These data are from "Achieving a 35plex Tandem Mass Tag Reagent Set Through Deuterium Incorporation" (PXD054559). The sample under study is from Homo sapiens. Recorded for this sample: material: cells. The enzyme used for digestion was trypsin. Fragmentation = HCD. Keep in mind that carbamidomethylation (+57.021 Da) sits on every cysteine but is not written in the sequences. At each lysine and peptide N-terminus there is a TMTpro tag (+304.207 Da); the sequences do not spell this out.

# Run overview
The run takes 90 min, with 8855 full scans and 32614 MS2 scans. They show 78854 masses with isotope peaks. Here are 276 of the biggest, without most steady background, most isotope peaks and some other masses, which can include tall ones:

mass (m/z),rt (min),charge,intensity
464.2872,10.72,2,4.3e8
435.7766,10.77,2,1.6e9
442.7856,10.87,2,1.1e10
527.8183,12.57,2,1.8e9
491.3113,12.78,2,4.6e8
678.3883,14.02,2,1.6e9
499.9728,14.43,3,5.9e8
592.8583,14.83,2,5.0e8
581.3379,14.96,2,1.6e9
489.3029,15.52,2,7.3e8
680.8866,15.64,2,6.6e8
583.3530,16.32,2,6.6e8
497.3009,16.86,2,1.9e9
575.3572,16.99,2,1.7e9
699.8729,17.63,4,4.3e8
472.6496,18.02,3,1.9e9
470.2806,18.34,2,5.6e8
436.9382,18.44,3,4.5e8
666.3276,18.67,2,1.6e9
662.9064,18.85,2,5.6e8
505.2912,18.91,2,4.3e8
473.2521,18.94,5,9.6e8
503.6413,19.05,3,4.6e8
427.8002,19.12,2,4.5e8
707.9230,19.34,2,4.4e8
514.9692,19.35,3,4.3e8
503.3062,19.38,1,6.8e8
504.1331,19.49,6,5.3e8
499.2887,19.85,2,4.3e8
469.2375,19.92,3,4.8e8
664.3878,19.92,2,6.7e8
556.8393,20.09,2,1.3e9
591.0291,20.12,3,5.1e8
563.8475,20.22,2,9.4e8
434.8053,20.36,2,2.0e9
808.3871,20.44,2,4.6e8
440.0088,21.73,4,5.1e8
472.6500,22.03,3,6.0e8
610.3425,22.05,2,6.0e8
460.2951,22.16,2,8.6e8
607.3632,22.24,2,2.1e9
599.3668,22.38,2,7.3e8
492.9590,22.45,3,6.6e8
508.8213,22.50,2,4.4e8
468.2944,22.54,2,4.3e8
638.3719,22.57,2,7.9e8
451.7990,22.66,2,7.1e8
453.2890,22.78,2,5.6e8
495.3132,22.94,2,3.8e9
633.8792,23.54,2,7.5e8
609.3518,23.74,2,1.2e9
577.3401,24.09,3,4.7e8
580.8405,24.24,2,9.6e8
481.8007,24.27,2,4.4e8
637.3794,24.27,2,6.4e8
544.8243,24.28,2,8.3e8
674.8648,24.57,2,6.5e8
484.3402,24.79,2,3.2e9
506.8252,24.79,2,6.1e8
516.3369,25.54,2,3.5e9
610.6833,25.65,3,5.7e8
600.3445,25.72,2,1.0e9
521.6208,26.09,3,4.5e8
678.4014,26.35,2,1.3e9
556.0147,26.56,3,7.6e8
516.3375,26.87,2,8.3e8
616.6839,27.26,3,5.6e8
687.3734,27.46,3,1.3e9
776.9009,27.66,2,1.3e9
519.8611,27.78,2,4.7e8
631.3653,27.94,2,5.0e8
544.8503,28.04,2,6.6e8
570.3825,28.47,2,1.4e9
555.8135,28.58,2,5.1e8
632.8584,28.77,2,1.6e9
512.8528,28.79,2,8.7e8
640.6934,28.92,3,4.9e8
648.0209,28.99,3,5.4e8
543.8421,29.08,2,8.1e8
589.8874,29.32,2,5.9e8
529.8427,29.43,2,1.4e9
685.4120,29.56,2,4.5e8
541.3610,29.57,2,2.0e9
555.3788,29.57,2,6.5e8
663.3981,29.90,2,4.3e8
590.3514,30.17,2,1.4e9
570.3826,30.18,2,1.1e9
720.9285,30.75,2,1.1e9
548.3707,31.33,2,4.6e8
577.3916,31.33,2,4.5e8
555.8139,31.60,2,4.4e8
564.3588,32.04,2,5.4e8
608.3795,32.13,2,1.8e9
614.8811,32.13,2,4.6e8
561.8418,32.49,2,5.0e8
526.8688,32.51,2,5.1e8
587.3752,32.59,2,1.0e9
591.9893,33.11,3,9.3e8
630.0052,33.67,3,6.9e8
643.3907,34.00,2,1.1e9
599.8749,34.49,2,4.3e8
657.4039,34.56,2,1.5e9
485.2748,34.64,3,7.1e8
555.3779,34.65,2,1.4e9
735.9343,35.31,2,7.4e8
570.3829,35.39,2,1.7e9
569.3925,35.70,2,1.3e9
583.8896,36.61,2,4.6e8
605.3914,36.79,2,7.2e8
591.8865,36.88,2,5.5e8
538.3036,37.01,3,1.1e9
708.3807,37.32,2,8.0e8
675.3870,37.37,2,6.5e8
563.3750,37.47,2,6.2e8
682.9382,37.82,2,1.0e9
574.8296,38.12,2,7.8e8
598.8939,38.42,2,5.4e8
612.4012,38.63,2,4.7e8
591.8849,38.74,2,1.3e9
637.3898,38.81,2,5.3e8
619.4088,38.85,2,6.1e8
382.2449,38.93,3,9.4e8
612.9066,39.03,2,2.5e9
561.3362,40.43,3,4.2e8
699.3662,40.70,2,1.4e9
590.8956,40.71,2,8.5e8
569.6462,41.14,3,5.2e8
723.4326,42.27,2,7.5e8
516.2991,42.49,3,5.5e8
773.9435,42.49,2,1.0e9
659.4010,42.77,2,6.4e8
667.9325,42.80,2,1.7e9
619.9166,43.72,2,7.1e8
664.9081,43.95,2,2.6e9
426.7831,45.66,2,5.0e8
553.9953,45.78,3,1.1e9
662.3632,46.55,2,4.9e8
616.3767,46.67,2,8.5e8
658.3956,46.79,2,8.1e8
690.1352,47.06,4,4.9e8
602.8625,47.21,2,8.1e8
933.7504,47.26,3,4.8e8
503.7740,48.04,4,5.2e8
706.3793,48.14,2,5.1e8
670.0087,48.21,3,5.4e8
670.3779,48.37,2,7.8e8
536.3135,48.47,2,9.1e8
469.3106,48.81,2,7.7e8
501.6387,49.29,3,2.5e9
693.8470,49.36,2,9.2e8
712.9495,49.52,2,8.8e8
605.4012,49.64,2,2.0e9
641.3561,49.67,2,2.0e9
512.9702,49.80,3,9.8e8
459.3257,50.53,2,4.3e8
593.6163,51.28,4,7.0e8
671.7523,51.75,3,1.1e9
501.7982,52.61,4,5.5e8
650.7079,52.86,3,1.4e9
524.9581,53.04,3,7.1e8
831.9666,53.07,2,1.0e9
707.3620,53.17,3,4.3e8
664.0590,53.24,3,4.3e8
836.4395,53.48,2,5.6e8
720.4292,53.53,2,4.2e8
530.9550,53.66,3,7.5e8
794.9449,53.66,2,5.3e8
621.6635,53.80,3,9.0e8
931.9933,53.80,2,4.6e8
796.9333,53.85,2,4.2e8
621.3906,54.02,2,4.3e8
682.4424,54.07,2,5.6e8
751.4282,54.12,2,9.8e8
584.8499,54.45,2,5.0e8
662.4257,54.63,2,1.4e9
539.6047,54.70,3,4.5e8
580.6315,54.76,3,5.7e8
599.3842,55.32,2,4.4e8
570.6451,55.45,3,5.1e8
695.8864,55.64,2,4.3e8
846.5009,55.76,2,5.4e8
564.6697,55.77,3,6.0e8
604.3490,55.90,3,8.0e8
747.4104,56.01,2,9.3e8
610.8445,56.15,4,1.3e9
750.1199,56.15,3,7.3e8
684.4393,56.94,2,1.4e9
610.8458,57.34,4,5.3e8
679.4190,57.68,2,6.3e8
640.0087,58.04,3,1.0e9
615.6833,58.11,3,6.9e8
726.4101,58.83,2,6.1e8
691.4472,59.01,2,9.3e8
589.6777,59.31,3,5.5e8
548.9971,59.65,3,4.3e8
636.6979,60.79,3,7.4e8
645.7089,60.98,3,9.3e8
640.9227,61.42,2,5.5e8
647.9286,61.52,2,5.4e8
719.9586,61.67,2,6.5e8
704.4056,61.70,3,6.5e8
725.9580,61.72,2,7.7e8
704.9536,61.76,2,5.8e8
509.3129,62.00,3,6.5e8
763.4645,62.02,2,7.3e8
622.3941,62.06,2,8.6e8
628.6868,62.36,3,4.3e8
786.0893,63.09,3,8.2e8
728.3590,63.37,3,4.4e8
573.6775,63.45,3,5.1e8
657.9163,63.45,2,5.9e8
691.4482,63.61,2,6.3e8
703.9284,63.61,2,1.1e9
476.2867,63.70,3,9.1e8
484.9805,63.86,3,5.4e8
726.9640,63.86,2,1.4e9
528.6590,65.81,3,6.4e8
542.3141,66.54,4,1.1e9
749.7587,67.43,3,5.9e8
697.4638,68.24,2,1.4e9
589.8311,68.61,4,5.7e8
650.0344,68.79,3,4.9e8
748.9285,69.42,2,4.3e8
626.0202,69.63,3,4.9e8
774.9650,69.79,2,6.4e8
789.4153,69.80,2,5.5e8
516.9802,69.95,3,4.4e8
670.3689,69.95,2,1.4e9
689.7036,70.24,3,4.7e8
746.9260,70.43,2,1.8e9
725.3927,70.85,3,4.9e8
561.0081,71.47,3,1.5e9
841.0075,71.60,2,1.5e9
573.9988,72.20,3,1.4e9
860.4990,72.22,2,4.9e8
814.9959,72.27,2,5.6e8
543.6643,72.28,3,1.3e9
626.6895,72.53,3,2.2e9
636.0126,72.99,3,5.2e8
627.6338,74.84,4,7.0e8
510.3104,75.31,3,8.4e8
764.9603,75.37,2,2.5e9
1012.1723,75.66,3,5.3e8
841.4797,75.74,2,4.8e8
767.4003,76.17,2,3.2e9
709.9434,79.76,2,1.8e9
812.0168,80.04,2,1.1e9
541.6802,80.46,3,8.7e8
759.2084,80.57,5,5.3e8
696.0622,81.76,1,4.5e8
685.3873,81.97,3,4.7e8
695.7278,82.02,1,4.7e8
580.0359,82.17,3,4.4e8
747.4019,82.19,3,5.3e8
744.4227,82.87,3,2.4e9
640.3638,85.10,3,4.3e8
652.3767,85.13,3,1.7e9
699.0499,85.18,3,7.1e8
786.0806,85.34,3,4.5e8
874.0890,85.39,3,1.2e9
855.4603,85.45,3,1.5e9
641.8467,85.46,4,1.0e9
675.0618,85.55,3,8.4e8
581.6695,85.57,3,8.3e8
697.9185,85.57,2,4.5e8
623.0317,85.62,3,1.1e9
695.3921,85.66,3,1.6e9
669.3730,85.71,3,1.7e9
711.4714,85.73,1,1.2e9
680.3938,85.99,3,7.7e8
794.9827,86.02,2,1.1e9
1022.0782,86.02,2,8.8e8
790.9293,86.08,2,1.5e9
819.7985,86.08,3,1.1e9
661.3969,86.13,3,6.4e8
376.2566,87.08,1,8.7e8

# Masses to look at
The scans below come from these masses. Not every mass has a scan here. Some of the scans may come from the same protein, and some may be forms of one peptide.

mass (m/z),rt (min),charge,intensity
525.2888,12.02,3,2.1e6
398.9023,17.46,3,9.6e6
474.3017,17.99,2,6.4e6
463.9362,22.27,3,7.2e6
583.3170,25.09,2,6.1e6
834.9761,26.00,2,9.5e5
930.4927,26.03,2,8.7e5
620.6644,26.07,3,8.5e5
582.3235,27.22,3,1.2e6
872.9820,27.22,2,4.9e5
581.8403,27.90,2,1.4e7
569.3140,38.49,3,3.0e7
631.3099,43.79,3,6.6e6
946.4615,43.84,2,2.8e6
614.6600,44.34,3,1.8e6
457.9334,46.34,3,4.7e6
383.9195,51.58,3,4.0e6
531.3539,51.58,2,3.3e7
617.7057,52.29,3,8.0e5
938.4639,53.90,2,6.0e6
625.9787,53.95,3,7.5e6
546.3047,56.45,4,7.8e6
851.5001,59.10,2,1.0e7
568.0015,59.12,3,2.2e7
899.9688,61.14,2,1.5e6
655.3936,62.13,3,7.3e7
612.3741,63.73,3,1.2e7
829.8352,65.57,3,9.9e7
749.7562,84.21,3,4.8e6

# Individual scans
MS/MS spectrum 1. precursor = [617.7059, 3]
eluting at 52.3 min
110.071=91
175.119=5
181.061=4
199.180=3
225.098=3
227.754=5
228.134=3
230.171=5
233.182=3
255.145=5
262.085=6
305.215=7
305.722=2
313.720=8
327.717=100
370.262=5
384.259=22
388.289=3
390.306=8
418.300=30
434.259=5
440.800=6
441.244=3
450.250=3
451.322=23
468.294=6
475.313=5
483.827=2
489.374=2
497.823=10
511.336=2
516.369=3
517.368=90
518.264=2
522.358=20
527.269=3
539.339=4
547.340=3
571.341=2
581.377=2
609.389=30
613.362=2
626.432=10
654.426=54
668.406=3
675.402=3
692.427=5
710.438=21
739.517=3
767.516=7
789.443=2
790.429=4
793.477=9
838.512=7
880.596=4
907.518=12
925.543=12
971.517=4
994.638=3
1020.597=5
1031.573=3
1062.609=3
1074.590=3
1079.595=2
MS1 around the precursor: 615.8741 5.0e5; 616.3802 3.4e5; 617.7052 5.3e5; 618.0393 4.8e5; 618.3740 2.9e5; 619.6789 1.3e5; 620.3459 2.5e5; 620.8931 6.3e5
Interpreted peaks: 451.322 y1; 522.358 y2; 609.389 y3; 710.438 y4; 971.517 y6; 418.300 b1; 517.368 b2; 654.426 b3; 327.717 b3^2+; 767.516 b4; 384.259 b4^2+; 880.596 b5; 440.800 b5^2+; 994.638 b6; 497.823 b6^2+; 571.341 b7^2+; 692.427 y4-H2O; 793.477 y5-CH4SO; 907.518 y6-CH4SO; 1020.597 y7-CH4SO; 390.306 a1; 489.374 a2; 626.432 a3; 739.517 a4; 228.134 LN internal; 262.085 NM[Oxidation] internal; 110.071 Imm-H; 305.215 tag ion
Peptide: IVHILNM[Oxidation]TSAK
Reliability: very strong

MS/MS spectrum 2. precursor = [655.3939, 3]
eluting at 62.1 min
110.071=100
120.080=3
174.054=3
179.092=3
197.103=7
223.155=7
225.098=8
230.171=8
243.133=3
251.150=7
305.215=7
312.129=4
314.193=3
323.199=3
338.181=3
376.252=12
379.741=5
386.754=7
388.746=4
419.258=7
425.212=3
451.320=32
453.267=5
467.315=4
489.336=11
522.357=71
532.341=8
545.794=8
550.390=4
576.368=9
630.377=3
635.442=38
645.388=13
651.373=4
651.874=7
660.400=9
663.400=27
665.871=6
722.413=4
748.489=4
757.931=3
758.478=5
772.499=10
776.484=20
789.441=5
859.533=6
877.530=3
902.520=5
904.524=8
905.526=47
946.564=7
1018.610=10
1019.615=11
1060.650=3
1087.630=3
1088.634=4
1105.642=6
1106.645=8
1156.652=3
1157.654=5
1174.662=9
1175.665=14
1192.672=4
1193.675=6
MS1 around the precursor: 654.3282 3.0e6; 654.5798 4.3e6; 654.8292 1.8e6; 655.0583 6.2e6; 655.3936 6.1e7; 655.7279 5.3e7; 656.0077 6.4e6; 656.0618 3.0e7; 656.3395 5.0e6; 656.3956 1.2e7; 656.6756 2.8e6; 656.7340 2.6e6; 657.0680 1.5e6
Interpreted peaks: 451.320 y1; 522.357 y2; 635.442 y3; 772.499 y4; 386.754 y4^2+; 859.533 y5; 946.564 y6; 376.252 b1; 489.336 b2; 576.368 b3; 663.400 b4; 776.484 b5; 905.526 b6; 1018.610 b7; 1105.642 b8; 1192.672 b9; 645.388 b4-H2O; 758.478 b5-H2O; 1087.630 b8-H2O; 1174.662 b9-H2O; 748.489 a5; 877.530 a6; 197.103 SH-CO internal; 223.155 HL-CO internal; 225.098 SH internal; 243.133 LE internal; 251.150 HL internal; 312.129 SSH internal; 338.181 SHL internal; 425.212 LSSH internal; 110.071 Imm-H; 305.215 tag ion; 1019.615 b7 isotope; 1088.634 b8-H2O isotope; 1106.645 b8 isotope
Peptide: ALSSLELSSHLAK
Reliability: very strong

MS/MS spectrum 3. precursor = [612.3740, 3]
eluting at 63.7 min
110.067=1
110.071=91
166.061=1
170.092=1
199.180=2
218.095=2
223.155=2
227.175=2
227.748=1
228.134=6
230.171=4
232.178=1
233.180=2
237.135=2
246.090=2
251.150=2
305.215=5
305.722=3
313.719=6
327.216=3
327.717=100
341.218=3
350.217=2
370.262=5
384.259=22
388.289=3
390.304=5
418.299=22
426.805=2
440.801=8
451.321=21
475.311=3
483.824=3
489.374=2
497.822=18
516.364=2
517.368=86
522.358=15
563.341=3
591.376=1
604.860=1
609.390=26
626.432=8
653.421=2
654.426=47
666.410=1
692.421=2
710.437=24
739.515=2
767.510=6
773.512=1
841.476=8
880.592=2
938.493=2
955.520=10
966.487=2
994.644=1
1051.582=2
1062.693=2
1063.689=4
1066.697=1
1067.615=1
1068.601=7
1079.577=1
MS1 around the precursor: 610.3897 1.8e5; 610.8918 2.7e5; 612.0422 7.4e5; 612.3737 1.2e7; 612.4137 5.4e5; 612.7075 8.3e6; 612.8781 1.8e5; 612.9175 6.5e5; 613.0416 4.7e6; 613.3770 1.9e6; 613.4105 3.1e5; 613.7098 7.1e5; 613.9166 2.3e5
Relative to scan 1, this peptide measures about 16.00 Da lighter. Recurring here: scan 1's b5, b5^2+, b6, b6^2+, y1, y2, y3 and y4. Moved by the same mass, divided by the ion's charge: scan 1's b7^2+ to 563.341, y6 to 955.520.
Interpreted peaks: 451.321 y1; 522.358 y2; 609.390 y3; 710.437 y4; 841.476 y5; 955.520 y6; 1068.601 y7; 418.299 b1; 517.368 b2; 654.426 b3; 327.717 b3^2+; 767.510 b4; 384.259 b4^2+; 880.592 b5; 440.801 b5^2+; 994.644 b6; 497.822 b6^2+; 563.341 b7^2+; 591.376 y3-H2O; 692.421 y4-H2O; 938.493 y6-NH3; 1051.582 y7-NH3; 604.860 b8-H2O^2+; 390.304 a1; 489.374 a2; 626.432 a3; 739.515 a4; 199.180 IL-CO internal; 218.095 NM-CO internal; 223.155 HI-CO internal; 227.175 IL internal; 228.134 LN internal; 237.135 VH internal; 246.090 NM internal; 251.150 HI internal; 341.218 ILN internal; 350.217 VHI internal; 110.071 Imm-H; 305.215 tag ion
Peptide: IVHILNMTSAK
Reliability: very strong

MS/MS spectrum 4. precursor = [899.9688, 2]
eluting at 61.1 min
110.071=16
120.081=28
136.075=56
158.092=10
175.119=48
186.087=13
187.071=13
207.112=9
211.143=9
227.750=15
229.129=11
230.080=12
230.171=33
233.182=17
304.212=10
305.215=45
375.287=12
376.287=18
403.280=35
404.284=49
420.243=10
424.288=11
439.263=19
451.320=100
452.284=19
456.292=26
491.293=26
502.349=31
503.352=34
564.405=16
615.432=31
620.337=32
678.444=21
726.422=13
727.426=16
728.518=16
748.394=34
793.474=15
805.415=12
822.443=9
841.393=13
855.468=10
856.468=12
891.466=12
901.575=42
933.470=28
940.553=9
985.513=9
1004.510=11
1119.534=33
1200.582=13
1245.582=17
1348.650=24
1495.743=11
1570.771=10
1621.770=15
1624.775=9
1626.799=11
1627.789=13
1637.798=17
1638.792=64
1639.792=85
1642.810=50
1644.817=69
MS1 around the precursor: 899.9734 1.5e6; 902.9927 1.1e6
Interpreted peaks: 175.119 y1; 456.292 y4; 726.422 y7; 855.468 y8; 1200.582 y11; 452.284 b1; 158.092 y1-NH3; 229.129 y2-NH3; 439.263 y4-NH3; 424.288 a1; 120.081 Imm-F; 305.215 tag ion
Peptide: FFSEEENGVPIAR
Reliability: strong
Likely interfering peptide: WEQGQADYM[Oxidation]GADSFDNIK [z=3] - 451.320 y1; 564.405 y2; 620.337 b2; 678.444 y3; 748.394 b3; 793.474 y4; 805.415 b4; 933.470 b5; 1004.510 b6; 1119.534 b7

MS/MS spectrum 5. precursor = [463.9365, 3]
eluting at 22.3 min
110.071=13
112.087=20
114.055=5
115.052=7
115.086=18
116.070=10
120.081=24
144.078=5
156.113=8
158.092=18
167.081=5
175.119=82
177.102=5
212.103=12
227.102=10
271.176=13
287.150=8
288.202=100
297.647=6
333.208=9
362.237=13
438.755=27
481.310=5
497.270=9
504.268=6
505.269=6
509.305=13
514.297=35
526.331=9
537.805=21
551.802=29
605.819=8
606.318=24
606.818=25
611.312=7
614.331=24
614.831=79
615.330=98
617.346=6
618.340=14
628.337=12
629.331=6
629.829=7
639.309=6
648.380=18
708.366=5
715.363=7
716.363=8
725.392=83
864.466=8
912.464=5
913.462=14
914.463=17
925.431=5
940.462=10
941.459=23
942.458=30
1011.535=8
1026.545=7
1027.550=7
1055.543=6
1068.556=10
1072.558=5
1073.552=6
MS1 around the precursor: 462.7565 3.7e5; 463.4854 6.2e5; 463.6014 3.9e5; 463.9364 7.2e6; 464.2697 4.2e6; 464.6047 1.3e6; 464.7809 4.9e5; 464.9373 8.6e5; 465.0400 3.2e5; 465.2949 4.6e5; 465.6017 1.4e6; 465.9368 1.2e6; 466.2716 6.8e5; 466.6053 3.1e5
Interpreted peaks: 175.119 y1; 288.202 y2; 514.297 y4; 628.337 y5; 725.392 y6; 362.237 b1; 509.305 b2; 333.208 b3^2+; 438.755 b5^2+; 551.802 b7^2+; 158.092 y1-NH3; 271.176 y2-NH3; 497.270 y4-NH3; 611.312 y5-NH3; 708.366 y6-NH3; 864.466 y7-NH3; 1011.535 y8-NH3; 648.380 b3-NH3; 481.310 a2; 212.103 PN internal; 227.102 PE internal; 112.087 Imm-R-NH3; 120.081 Imm-F
Peptide: GFRPNPELR
Reliability: very strong

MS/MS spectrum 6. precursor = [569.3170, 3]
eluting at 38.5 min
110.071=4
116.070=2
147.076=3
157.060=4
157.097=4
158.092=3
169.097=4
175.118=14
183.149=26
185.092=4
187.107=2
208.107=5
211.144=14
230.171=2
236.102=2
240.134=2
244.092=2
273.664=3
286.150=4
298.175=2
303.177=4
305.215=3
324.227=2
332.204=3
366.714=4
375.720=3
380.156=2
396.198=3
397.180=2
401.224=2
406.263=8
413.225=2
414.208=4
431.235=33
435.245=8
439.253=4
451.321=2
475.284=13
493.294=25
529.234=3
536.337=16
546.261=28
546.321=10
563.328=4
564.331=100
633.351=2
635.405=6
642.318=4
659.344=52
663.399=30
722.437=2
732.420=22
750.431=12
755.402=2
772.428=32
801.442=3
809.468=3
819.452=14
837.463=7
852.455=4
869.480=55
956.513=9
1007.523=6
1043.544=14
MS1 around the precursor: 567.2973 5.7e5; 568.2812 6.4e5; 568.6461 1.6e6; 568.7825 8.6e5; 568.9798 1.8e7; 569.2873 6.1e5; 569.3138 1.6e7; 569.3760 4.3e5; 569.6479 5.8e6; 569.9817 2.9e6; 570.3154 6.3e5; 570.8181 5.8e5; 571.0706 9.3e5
Interpreted peaks: 175.118 y1; 303.177 y2; 431.235 y3; 546.261 y4; 659.344 y5; 772.428 y6; 869.480 y7; 435.245 y7^2+; 956.513 y8; 1043.544 y9; 406.263 b1; 493.294 b2; 564.331 b3; 663.399 b4; 750.431 b5; 837.463 b6; 158.092 y1-NH3; 286.150 y2-NH3; 413.225 y3-H2O; 414.208 y3-NH3; 529.234 y4-NH3; 642.318 y5-NH3; 755.402 y6-NH3; 852.455 y7-NH3; 475.284 b2-H2O; 546.321 b3-H2O; 732.420 b5-H2O; 819.452 b6-H2O; 536.337 a3; 635.405 a4; 722.437 a5; 809.468 a6; 157.097 SP-CO internal; 169.097 VS-H2O internal; 183.149 PL-CO internal; 185.092 SP internal; 187.107 VS internal; 211.144 PL internal; 244.092 DQ internal; 298.175 SPL internal; 324.227 PLL internal; 439.253 PLLD internal; 305.215 tag ion
Peptide: TSAVSSPLLDQQR
Reliability: very strong

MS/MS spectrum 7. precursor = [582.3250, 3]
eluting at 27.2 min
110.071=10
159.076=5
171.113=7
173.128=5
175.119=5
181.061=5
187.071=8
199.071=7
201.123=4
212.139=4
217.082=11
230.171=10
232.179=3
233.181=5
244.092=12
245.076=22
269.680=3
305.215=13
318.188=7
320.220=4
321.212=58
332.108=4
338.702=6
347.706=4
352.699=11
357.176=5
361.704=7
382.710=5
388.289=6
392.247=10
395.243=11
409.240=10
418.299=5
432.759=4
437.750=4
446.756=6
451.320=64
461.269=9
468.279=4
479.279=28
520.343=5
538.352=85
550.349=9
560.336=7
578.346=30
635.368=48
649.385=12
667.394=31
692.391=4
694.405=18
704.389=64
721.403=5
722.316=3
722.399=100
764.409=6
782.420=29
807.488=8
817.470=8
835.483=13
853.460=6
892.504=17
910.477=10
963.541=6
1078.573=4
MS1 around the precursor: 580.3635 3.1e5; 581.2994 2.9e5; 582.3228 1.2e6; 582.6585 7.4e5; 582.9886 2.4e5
Interpreted peaks: 451.320 y1; 538.352 y2; 269.680 y2^2+; 667.394 y3; 782.420 y4; 853.460 y5; 910.477 y6; 392.247 b1; 479.279 b2; 578.346 b3; 635.368 b4; 722.399 b5; 835.483 b6; 892.504 b7; 963.541 b8; 1078.573 b9; 520.343 y2-H2O; 649.385 y3-H2O; 764.409 y4-H2O; 382.710 y4-H2O^2+; 461.269 b2-H2O; 560.336 b3-H2O; 704.389 b5-H2O; 817.470 b6-H2O; 550.349 a3; 694.405 a5; 807.488 a6; 159.076 AD-CO internal; 171.113 LG internal; 173.128 SL-CO internal; 187.071 AD internal; 199.071 ES-H2O internal; 201.123 SL internal; 217.082 ES internal; 244.092 GAD internal; 245.076 DE internal; 332.108 DES internal; 357.176 LGAD internal; 305.215 tag ion
Peptide: SSVGSLGADESK
Reliability: very strong

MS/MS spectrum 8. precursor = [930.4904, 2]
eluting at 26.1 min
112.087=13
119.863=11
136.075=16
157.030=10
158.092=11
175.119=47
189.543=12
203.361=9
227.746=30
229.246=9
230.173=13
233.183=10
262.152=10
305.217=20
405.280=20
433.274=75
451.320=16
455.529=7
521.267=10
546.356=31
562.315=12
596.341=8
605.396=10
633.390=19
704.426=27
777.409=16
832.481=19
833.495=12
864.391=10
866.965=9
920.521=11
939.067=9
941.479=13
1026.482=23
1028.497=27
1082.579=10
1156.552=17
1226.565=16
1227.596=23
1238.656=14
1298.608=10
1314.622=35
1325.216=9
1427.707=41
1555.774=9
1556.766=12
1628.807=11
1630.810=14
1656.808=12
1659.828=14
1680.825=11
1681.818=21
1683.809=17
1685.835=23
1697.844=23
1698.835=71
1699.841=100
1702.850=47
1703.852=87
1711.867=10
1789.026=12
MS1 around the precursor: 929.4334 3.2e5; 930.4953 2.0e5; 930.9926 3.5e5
Interpreted peaks: 175.119 y1; 521.267 y5; 941.479 y9; 1028.497 y10; 1156.552 y11; 1227.596 y12; 1314.622 y13; 1427.707 y14; 433.274 b1; 546.356 b2; 633.390 b3; 704.426 b4; 832.481 b5; 1082.579 b7; 1238.656 b9; 158.092 y1-NH3; 405.280 a1; 605.396 a3; 112.087 Imm-R-NH3; 136.075 Imm-Y
Peptide: QLSAQSYGVTSSTAR
Reliability: very strong

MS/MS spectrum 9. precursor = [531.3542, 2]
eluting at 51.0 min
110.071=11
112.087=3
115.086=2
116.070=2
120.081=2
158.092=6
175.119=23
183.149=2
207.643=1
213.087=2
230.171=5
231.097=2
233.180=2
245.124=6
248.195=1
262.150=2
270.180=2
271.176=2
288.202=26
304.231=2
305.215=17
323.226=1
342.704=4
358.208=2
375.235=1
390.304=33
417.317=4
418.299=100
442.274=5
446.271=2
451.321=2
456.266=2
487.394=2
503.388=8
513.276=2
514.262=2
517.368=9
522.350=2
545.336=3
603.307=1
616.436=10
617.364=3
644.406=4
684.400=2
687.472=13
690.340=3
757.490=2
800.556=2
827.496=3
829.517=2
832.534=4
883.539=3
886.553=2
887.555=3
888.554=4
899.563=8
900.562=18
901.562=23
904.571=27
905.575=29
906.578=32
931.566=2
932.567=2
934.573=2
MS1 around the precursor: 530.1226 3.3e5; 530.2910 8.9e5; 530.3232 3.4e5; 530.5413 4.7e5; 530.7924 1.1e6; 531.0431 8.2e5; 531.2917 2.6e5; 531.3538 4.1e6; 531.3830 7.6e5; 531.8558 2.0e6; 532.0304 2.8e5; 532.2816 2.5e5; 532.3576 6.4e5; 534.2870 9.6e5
Interpreted peaks: 175.119 y1; 262.150 y2; 375.235 y3; 446.271 y4; 545.336 y5; 644.406 y6; 418.299 b1; 517.368 b2; 616.436 b3; 687.472 b4; 800.556 b5; 158.092 y1-NH3; 245.124 y2-NH3; 358.208 y3-NH3; 390.304 a1; 522.350 precursor-H2O^2+; 270.180 VVA internal; 112.087 Imm-R-NH3; 305.215 tag ion
Peptide: LVVALSR
Reliability: very strong

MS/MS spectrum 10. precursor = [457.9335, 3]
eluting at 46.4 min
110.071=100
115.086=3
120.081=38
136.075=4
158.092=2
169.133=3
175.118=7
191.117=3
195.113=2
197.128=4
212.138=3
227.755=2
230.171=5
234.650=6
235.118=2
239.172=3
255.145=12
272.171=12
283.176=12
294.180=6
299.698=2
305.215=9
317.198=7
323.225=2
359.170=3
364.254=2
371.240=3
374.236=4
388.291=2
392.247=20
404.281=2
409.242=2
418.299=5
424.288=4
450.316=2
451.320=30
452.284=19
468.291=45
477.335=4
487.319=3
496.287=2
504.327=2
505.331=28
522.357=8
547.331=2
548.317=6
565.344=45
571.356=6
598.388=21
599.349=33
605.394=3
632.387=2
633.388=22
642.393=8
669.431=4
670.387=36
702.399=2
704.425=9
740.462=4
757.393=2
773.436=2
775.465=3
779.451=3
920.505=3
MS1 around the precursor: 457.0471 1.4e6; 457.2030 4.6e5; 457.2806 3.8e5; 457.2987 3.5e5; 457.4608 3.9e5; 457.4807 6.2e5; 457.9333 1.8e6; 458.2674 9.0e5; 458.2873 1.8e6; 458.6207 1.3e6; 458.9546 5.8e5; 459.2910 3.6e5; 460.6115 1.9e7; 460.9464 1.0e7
Interpreted peaks: 175.118 y1; 272.171 y2; 371.240 y3; 468.291 y4; 234.650 y4^2+; 565.344 y5; 283.176 y5^2+; 702.399 y6; 773.436 y7; 920.505 y8; 452.284 b1; 599.349 b2; 670.387 b3; 158.092 y1-NH3; 255.145 y2-NH3; 548.317 y5-NH3; 424.288 a1; 571.356 a2; 642.393 a3; 169.133 PV-CO internal; 195.113 PP internal; 197.128 PV internal; 235.118 HP internal; 294.180 PPV internal; 110.071 Imm-H; 120.081 Imm-F; 305.215 tag ion
Peptide: FFAHPPVPR
Reliability: very strong

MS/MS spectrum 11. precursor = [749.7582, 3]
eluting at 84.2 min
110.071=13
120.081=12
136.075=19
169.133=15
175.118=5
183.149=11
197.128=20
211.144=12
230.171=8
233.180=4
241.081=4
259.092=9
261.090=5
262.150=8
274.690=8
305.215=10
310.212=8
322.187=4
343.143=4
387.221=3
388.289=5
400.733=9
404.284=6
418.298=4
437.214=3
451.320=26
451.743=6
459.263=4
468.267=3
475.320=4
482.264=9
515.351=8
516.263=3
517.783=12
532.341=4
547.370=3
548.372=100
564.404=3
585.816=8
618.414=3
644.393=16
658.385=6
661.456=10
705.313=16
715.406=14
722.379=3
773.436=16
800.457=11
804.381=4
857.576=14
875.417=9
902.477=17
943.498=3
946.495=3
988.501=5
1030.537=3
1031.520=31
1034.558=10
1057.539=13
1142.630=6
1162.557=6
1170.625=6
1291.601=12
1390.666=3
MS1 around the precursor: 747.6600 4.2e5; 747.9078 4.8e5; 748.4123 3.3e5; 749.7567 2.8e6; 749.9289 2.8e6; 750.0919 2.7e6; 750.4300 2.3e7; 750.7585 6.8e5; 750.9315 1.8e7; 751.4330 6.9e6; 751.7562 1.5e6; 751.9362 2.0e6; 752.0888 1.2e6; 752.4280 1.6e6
Interpreted peaks: 451.320 y1; 548.372 y2; 274.690 y2^2+; 661.456 y3; 857.576 y5; 515.351 b2; 644.393 b3; 773.436 b4; 902.477 b5; 1031.520 b6; 1162.557 b7; 1291.601 b8; 1390.666 b9; 169.133 VP-CO internal; 183.149 LP-CO internal; 197.128 VP internal; 211.144 LP internal; 241.081 EE-H2O internal; 259.092 EE internal; 261.090 EM internal; 310.212 PVL internal; 305.215 tag ion
Peptide: PLEEEEMEVPVLPK
Reliability: strong

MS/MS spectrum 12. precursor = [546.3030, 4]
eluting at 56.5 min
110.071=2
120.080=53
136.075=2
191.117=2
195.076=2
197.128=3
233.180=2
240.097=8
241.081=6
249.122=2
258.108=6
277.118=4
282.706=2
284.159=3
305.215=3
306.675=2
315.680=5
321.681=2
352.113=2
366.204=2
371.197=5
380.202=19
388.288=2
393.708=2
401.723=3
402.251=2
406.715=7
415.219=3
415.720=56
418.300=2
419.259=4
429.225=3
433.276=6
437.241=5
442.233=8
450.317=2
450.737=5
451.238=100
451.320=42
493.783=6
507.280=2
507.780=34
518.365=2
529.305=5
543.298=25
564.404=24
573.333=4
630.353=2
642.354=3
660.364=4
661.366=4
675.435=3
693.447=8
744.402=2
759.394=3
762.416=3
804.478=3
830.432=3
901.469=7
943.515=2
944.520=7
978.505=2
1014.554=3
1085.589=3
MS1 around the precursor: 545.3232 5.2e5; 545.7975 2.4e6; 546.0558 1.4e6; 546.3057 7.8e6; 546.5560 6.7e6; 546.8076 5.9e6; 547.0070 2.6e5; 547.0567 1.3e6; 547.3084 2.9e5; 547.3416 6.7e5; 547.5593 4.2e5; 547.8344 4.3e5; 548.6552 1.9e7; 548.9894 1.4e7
Interpreted peaks: 451.320 y1; 564.404 y2; 282.706 y2^2+; 693.447 y3; 529.305 b2; 630.353 b3; 315.680 b3^2+; 759.394 b4; 380.202 b4^2+; 830.432 b5; 415.720 b5^2+; 901.469 b6; 451.238 b6^2+; 1014.554 b7; 507.780 b7^2+; 1085.589 b8; 543.298 b8^2+; 675.435 y3-H2O; 804.478 y4-NH3; 402.251 y4-H2O^2+; 306.675 b3-H2O^2+; 371.197 b4-H2O^2+; 406.715 b5-H2O^2+; 442.233 b6-H2O^2+; 240.097 EQ-H2O internal; 249.122 FE-CO internal; 258.108 EQ internal; 277.118 FE internal; 110.071 Imm-H; 120.080 Imm-F; 305.215 tag ion
Peptide: SHTEAALAFEQELK
Reliability: very strong

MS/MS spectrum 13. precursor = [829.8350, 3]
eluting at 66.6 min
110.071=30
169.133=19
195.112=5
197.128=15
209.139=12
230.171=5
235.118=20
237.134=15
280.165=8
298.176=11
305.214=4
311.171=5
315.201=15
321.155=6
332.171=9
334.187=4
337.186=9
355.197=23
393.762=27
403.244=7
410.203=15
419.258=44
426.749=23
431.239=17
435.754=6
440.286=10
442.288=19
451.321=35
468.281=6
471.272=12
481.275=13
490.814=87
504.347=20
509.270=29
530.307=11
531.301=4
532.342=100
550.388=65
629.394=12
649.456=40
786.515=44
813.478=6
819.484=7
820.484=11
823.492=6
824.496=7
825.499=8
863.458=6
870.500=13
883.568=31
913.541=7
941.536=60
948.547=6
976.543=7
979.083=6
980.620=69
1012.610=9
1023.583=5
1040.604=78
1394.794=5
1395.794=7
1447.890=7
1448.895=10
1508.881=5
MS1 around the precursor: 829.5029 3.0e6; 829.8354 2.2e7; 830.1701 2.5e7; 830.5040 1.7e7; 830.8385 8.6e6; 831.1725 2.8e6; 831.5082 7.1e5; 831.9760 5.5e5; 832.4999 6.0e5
Interpreted peaks: 451.321 y1; 550.388 y2; 649.456 y3; 786.515 y4; 393.762 y4^2+; 883.568 y5; 442.288 y5^2+; 980.620 y6; 490.814 y6^2+; 1447.890 y11; 419.258 b1; 532.342 b2; 629.394 b3; 813.478 b5; 870.500 b6; 941.536 b7; 1040.604 b8; 1394.794 b12; 1023.583 b8-NH3; 504.347 a2; 913.541 a7; 1012.610 a8; 169.133 VP-CO internal; 195.112 PP internal; 197.128 VP internal; 209.139 HV-CO internal; 235.118 PH internal; 237.134 HV internal; 280.165 PVT-H2O internal; 298.176 PVT internal; 332.171 PPH internal; 334.187 PHV internal; 355.197 PVTG internal; 410.203 PPSGA internal; 431.239 PPHV internal; 468.281 PVTGI internal; 509.270 PPSGAV internal; 530.307 PPHVV internal; 110.071 Imm-H; 305.214 tag ion; 1395.794 b12 isotope; 1448.895 y11 isotope
Peptide: NLPPSGAVPVTGIPPHVVK
Reliability: very strong

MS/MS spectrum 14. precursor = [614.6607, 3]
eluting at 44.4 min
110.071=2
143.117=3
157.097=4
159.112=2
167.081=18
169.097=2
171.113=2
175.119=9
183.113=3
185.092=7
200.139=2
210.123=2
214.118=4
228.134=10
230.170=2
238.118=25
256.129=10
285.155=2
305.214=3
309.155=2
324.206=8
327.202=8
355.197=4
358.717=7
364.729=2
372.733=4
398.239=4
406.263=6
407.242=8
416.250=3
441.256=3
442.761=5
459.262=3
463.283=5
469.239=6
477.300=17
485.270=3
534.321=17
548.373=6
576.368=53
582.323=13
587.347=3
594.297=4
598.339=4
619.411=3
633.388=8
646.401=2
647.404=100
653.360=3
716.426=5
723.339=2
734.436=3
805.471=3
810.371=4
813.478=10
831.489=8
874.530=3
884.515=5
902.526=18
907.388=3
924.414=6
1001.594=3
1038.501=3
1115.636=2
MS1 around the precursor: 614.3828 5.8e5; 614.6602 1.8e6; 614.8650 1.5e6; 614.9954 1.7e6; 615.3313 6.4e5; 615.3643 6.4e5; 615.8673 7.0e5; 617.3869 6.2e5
Interpreted peaks: 175.119 y1; 594.297 y5; 723.339 y6; 810.371 y7; 924.414 y8; 463.283 b2; 534.321 b3; 633.388 b4; 734.436 b5; 805.471 b6; 907.388 y8-NH3; 716.426 b5-H2O; 305.214 tag ion
Peptide: SAAVTALNSESNFAR
Reliability: strong

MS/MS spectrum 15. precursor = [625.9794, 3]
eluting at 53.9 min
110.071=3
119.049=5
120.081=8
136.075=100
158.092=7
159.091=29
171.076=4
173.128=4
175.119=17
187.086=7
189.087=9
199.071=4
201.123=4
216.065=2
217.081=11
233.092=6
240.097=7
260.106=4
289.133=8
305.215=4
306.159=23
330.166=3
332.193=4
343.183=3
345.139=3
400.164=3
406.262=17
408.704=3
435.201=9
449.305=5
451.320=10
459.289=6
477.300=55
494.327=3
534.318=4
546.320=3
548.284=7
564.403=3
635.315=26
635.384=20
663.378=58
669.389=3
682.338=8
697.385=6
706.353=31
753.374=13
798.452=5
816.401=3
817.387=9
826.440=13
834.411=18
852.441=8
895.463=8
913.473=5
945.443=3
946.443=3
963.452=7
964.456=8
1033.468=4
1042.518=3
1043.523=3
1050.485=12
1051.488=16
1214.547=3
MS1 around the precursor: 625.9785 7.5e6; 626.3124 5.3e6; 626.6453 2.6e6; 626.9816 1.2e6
Interpreted peaks: 175.119 y1; 306.159 y2; 435.201 y3; 548.284 y4; 635.315 y5; 706.353 y6; 834.411 y7; 963.452 y8; 1050.485 y9; 406.262 b1; 477.300 b2; 663.378 b3; 826.440 b4; 913.473 b5; 1042.518 b6; 158.092 y1-NH3; 289.133 y2-NH3; 816.401 y7-H2O; 817.387 y7-NH3; 408.704 y7-H2O^2+; 945.443 y8-H2O; 1033.468 y9-NH3; 459.289 b2-H2O; 895.463 b5-H2O; 449.305 a2; 635.384 a3; 173.128 SL-CO internal; 189.087 SE-CO internal; 199.071 SE-H2O internal; 201.123 SL internal; 217.081 SE internal; 330.166 SLE internal; 345.139 SEQ internal; 136.075 Imm-Y; 159.091 Imm-W; 305.215 tag ion; 946.443 y8-H2O isotope; 964.456 y8 isotope; 1043.523 b6 isotope; 1051.488 y9 isotope
Peptide: TAWYSEQASLEMR
Reliability: very strong

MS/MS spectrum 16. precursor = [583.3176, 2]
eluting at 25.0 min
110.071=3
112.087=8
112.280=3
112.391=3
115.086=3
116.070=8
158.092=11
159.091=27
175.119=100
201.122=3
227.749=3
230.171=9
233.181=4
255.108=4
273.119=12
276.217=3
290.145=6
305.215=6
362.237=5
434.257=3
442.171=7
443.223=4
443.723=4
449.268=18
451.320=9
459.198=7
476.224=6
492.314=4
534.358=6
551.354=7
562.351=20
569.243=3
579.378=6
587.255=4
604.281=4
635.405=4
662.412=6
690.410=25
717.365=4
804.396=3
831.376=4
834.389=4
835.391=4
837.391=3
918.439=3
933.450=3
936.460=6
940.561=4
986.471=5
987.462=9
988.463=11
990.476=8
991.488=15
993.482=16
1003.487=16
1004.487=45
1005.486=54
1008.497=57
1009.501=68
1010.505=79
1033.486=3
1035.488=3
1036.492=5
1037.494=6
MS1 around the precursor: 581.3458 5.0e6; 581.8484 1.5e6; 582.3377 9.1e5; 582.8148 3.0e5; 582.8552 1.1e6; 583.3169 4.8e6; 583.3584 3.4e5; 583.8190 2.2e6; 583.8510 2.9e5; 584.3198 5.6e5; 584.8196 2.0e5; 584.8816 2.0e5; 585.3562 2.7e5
Interpreted peaks: 175.119 y1; 290.145 y2; 476.224 y3; 604.281 y4; 717.365 y5; 804.396 y6; 362.237 b1; 449.268 b2; 562.351 b3; 690.410 b4; 158.092 y1-NH3; 273.119 y2-NH3; 459.198 y3-NH3; 587.255 y4-NH3; 534.358 a3; 662.412 a4; 112.087 Imm-R-NH3; 159.091 Imm-W; 305.215 tag ion
Peptide: GSLQWDR
Reliability: very strong

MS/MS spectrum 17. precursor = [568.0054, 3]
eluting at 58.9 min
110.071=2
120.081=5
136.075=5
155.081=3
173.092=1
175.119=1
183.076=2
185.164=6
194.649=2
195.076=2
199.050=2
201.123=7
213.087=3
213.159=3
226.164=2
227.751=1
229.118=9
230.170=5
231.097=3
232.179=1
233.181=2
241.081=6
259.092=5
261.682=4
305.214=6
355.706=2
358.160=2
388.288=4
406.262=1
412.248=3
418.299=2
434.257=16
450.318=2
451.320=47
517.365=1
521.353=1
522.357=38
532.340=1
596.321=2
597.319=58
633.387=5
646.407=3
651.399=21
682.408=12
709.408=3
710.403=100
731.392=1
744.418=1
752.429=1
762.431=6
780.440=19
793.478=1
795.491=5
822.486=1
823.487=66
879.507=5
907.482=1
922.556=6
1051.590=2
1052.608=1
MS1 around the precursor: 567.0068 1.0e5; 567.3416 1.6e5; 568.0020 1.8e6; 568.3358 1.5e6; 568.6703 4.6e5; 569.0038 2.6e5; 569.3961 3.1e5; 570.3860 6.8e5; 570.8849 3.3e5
Interpreted peaks: 451.320 y1; 226.164 y1^2+; 522.357 y2; 261.682 y2^2+; 651.399 y3; 780.440 y4; 879.507 y5; 434.257 b1; 597.319 b2; 710.403 b3; 823.487 b4; 922.556 b5; 1051.590 b6; 633.387 y3-H2O; 762.431 y4-H2O; 406.262 a1; 682.408 a3; 795.491 a4; 185.164 LV-CO internal; 201.123 VE-CO internal; 213.159 LV internal; 229.118 VE internal; 231.097 EE-CO internal; 241.081 EE-H2O internal; 259.092 EE internal; 358.160 VEE internal; 136.075 Imm-Y; 305.214 tag ion
Peptide: EYILVEEAK
Reliability: strong

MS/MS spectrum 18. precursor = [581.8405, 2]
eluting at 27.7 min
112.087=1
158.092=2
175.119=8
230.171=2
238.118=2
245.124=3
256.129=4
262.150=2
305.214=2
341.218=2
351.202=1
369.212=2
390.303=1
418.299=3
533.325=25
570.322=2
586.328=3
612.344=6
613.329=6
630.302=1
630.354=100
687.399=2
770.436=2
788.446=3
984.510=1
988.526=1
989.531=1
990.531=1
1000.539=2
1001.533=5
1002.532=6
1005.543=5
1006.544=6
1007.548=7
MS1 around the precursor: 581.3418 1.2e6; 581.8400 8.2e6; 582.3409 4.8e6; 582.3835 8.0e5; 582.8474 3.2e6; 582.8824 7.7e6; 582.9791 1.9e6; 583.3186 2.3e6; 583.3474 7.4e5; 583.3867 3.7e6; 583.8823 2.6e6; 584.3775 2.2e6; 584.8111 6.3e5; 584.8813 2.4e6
Interpreted peaks: 175.119 y1; 262.150 y2; 630.354 y6; 418.299 b1; 533.325 b2; 687.399 b4; 788.446 b5; 158.092 y1-NH3; 245.124 y2-NH3; 612.344 y6-H2O; 613.329 y6-NH3; 770.436 b5-H2O; 390.303 a1; 238.118 PGT-H2O internal; 256.129 PGT internal; 369.212 PGTI internal; 112.087 Imm-R-NH3; 305.214 tag ion
Peptide: LDPGTISR
Reliability: very strong

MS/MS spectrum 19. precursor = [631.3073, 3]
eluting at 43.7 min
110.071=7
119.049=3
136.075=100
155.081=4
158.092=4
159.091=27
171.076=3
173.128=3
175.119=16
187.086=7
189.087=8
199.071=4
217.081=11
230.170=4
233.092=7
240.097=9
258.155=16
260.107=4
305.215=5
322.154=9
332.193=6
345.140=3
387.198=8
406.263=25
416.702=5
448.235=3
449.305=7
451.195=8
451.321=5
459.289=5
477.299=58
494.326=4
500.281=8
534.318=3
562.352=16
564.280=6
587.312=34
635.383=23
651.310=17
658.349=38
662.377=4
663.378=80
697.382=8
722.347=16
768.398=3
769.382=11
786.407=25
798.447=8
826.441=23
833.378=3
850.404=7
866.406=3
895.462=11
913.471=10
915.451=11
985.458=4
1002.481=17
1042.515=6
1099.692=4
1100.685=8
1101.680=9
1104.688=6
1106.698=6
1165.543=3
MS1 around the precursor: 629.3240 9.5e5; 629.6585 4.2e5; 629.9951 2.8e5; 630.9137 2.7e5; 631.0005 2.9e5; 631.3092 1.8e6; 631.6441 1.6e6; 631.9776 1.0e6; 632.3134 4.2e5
Against scan 15, this peptide measures about 15.98 Da heavier. Shared peaks include scan 15's b1, b2, b3, b4, b5, b6 and y1. Shifted by that mass: that scan's y3 to 451.195, y4 to 564.280, y5 to 651.310, y6 to 722.347, y7 to 850.404.
Interpreted peaks: 175.119 y1; 322.154 y2; 451.195 y3; 564.280 y4; 651.310 y5; 722.347 y6; 850.404 y7; 406.263 b1; 477.299 b2; 663.378 b3; 826.441 b4; 913.471 b5; 1042.515 b6; 158.092 y1-NH3; 258.155 y2-CH4SO; 387.198 y3-CH4SO; 500.281 y4-CH4SO; 587.312 y5-CH4SO; 658.349 y6-CH4SO; 786.407 y7-CH4SO; 833.378 y7-NH3; 416.702 y7-H2O^2+; 915.451 y8-CH4SO; 1002.481 y9-CH4SO; 1165.543 y10-CH4SO; 459.289 b2-H2O; 895.462 b5-H2O; 449.305 a2; 635.383 a3; 798.447 a4; 189.087 SE-CO internal; 199.071 SE-H2O internal; 217.081 SE internal; 345.140 SEQ internal; 136.075 Imm-Y; 159.091 Imm-W; 305.215 tag ion
Peptide: TAWYSEQASLEM[Oxidation]R
Reliability: very strong

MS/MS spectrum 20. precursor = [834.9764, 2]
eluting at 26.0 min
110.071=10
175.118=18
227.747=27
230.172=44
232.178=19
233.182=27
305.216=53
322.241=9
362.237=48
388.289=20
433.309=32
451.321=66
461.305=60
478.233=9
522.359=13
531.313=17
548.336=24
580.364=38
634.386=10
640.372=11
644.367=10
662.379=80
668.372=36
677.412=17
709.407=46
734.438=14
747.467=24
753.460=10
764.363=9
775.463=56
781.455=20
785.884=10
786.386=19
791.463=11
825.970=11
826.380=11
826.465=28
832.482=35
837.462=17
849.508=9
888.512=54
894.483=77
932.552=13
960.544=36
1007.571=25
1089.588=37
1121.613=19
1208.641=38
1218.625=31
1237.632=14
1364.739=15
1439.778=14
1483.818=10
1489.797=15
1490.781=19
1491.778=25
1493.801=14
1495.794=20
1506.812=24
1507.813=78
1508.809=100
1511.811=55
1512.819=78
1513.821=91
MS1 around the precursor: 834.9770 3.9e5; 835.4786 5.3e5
Interpreted peaks: 451.321 y1; 580.364 y2; 709.407 y3; 837.462 y4; 894.483 y5; 1007.571 y6; 1121.613 y7; 1208.641 y8; 362.237 b1; 461.305 b2; 548.336 b3; 662.379 b4; 775.463 b5; 832.482 b6; 960.544 b7; 1089.588 b8; 1218.625 b9; 644.367 b4-H2O; 433.309 a2; 634.386 a4; 747.467 a5; 932.552 a7; 825.970 precursor-H2O^2+; 826.465 precursor-NH3^2+; 305.216 tag ion
Peptide: GVSNLGQEEK
Reliability: very strong

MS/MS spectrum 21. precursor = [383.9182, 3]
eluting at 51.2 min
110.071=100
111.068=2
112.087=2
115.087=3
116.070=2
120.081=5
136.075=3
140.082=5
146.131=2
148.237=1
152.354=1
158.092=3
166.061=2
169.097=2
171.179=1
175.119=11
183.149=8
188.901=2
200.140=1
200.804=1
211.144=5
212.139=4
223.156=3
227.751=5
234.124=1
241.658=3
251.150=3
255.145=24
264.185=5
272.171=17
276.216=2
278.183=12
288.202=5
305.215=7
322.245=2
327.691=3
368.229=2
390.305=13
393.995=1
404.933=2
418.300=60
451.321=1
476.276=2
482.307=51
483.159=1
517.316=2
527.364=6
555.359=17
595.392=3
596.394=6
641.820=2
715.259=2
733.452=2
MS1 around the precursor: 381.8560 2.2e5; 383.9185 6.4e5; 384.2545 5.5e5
Interpreted peaks: 175.119 y1; 272.171 y2; 482.307 y4; 241.658 y4^2+; 595.392 y5; 418.300 b1; 555.359 b2; 278.183 b2^2+; 158.092 y1-NH3; 255.145 y2-NH3; 368.229 y3-NH3; 390.305 a1; 527.364 a2; 183.149 LP-CO internal; 211.144 LP internal; 223.156 HL-CO internal; 251.150 HL internal; 110.071 Imm-H; 112.087 Imm-R-NH3; 305.215 tag ion
Peptide: LHLPLPR
Reliability: very weak
Other contenders: IHLPLPR (very weak)

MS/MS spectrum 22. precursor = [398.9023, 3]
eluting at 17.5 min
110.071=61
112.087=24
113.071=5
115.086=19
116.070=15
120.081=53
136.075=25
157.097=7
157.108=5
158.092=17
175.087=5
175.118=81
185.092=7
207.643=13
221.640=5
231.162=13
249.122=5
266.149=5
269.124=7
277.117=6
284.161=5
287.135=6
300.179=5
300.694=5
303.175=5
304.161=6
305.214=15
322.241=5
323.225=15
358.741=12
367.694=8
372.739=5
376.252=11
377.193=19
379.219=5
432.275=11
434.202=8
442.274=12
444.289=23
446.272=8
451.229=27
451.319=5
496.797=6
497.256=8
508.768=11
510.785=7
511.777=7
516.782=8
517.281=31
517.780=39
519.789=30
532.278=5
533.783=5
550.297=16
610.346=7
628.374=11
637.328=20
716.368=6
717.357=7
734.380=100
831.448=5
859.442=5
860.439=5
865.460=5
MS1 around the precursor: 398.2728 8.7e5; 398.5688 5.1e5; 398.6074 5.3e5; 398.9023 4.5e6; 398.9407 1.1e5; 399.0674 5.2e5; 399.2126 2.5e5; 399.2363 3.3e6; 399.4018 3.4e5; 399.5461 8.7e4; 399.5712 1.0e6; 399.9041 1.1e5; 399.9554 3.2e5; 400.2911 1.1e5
Interpreted peaks: 175.118 y1; 304.161 y2; 451.229 y3; 550.297 y4; 637.328 y5; 734.380 y6; 367.694 y6^2+; 231.162 b1^2+; 372.739 b4^2+; 446.272 b5^2+; 157.108 y1-H2O; 158.092 y1-NH3; 287.135 y2-NH3; 434.202 y3-NH3; 716.368 y6-H2O; 717.357 y6-NH3; 628.374 b3-NH3; 157.097 PS-CO internal; 185.092 PS internal; 249.122 FE-CO internal; 266.149 PSV-H2O internal; 277.117 FE internal; 284.161 PSV internal; 112.087 Imm-R-NH3; 120.081 Imm-F; 305.214 tag ion
Peptide: RPSVFER
Reliability: very strong

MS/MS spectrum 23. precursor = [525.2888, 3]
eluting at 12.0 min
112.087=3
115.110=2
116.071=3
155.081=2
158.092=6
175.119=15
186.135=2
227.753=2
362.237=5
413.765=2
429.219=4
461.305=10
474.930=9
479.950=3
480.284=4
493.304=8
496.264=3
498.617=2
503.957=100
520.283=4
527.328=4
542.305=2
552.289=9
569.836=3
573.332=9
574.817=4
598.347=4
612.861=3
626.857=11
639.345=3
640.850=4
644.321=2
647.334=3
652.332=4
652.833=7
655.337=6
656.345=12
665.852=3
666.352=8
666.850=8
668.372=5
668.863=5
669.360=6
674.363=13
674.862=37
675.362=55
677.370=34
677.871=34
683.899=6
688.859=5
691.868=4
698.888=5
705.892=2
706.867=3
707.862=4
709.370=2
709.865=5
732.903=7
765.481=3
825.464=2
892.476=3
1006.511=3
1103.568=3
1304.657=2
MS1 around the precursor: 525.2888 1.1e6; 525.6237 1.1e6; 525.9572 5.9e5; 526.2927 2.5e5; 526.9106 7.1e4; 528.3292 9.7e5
Interpreted peaks: 175.119 y1; 362.237 b1; 573.332 b4; 569.836 b10^2+; 598.347 b11^2+; 626.857 b12^2+; 158.092 y1-NH3; 429.219 y5-CH4SO; 542.305 y6-CH4SO; 656.345 y8-CH4SO; 691.868 b13-NH3^2+; 503.957 precursor-CH4SO^3+; 112.087 Imm-R-NH3
Peptide: GPGGPR[Dimethyl]GGLGGGM[Oxidation]R
Reliability: very weak

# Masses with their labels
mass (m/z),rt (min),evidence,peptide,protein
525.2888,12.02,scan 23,GPGGPR[Dimethyl]GGLGGGM[Oxidation]R (only a guess),"G3BP1, if the peptide is right"
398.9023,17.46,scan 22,RPSVFER,ZC3H13
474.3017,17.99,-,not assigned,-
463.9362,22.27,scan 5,GFRPNPELR,SH2D3A
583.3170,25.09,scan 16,GSLQWDR,NT5DC2
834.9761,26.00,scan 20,GVSNLGQEEK,NUP153
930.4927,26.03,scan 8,QLSAQSYGVTSSTAR,NUP153
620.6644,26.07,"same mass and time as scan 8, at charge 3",QLSAQSYGVTSSTAR,NUP153
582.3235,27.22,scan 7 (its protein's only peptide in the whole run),SSVGSLGADESK,TDP1 (rests on one peptide)
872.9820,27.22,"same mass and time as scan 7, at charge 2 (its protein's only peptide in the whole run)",SSVGSLGADESK,TDP1 (rests on one peptide)
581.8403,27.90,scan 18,LDPGTISR,P4HA2
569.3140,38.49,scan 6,TSAVSSPLLDQQR,ZC3H13
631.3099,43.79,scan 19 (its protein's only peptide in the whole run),TAWYSEQASLEM[Oxidation]R,CTBP2 (rests on one peptide)
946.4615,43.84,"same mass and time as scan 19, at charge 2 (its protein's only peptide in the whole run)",TAWYSEQASLEM[Oxidation]R,CTBP2 (rests on one peptide)
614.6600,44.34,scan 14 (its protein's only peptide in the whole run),SAAVTALNSESNFAR,CS (rests on one peptide)
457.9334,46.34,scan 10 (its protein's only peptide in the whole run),FFAHPPVPR,ZNF747 (rests on one peptide)
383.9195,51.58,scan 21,LHLPLPR (only a guess),"AP4M1 (or a close relative), if the peptide is right"
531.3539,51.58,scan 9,LVVALSR,NCAPG
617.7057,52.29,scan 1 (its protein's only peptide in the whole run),IVHILNM[Oxidation]TSAK,CHUK (rests on one peptide)
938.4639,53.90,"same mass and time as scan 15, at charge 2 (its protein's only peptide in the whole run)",TAWYSEQASLEMR,CTBP2 (rests on one peptide)
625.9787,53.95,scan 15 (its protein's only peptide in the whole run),TAWYSEQASLEMR,CTBP2 (rests on one peptide)
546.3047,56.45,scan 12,SHTEAALAFEQELK,SH2D3A
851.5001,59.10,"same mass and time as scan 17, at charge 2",EYILVEEAK,P4HA2
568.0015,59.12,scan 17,EYILVEEAK,P4HA2
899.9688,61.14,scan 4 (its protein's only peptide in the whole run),FFSEEENGVPIAR,TUBD1 (rests on one peptide)
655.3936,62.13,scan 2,ALSSLELSSHLAK,NCAPG
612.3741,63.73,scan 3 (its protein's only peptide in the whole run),IVHILNMTSAK,CHUK (rests on one peptide)
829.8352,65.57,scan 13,NLPPSGAVPVTGIPPHVVK,G3BP1
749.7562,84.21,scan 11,PLEEEEMEVPVLPK,NUP153

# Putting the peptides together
- Scans 2 and 9: 2 peptides of Condensin complex subunit 3 (NCAPG, Q9BPX3). These scans cover residues 27-33 and 853-865 of its 1015 residues.
- Scans 5 and 12: 2 peptides of SH2 domain-containing protein 3A (SH2D3A, Q9BRG2). These scans cover residues 438-451 and 524-532 of its 576 residues.
- Scans 6 and 22: 2 peptides of Zinc finger CCCH domain-containing protein 13 (ZC3H13, Q5T200). These scans cover residues 23-29 and 237-249 of its 1668 residues.
- Scans 8, 11 and 20: 3 peptides of Nuclear pore complex protein Nup153 (NUP153, P49790). These scans cover residues 295-309, 461-474 and 1001-1010 of its 1475 residues.
- Scans 17 and 18: 2 peptides of Prolyl 4-hydroxylase subunit alpha-2 (P4HA2, O15460). These scans cover residues 46-54 and 145-152 of its 535 residues.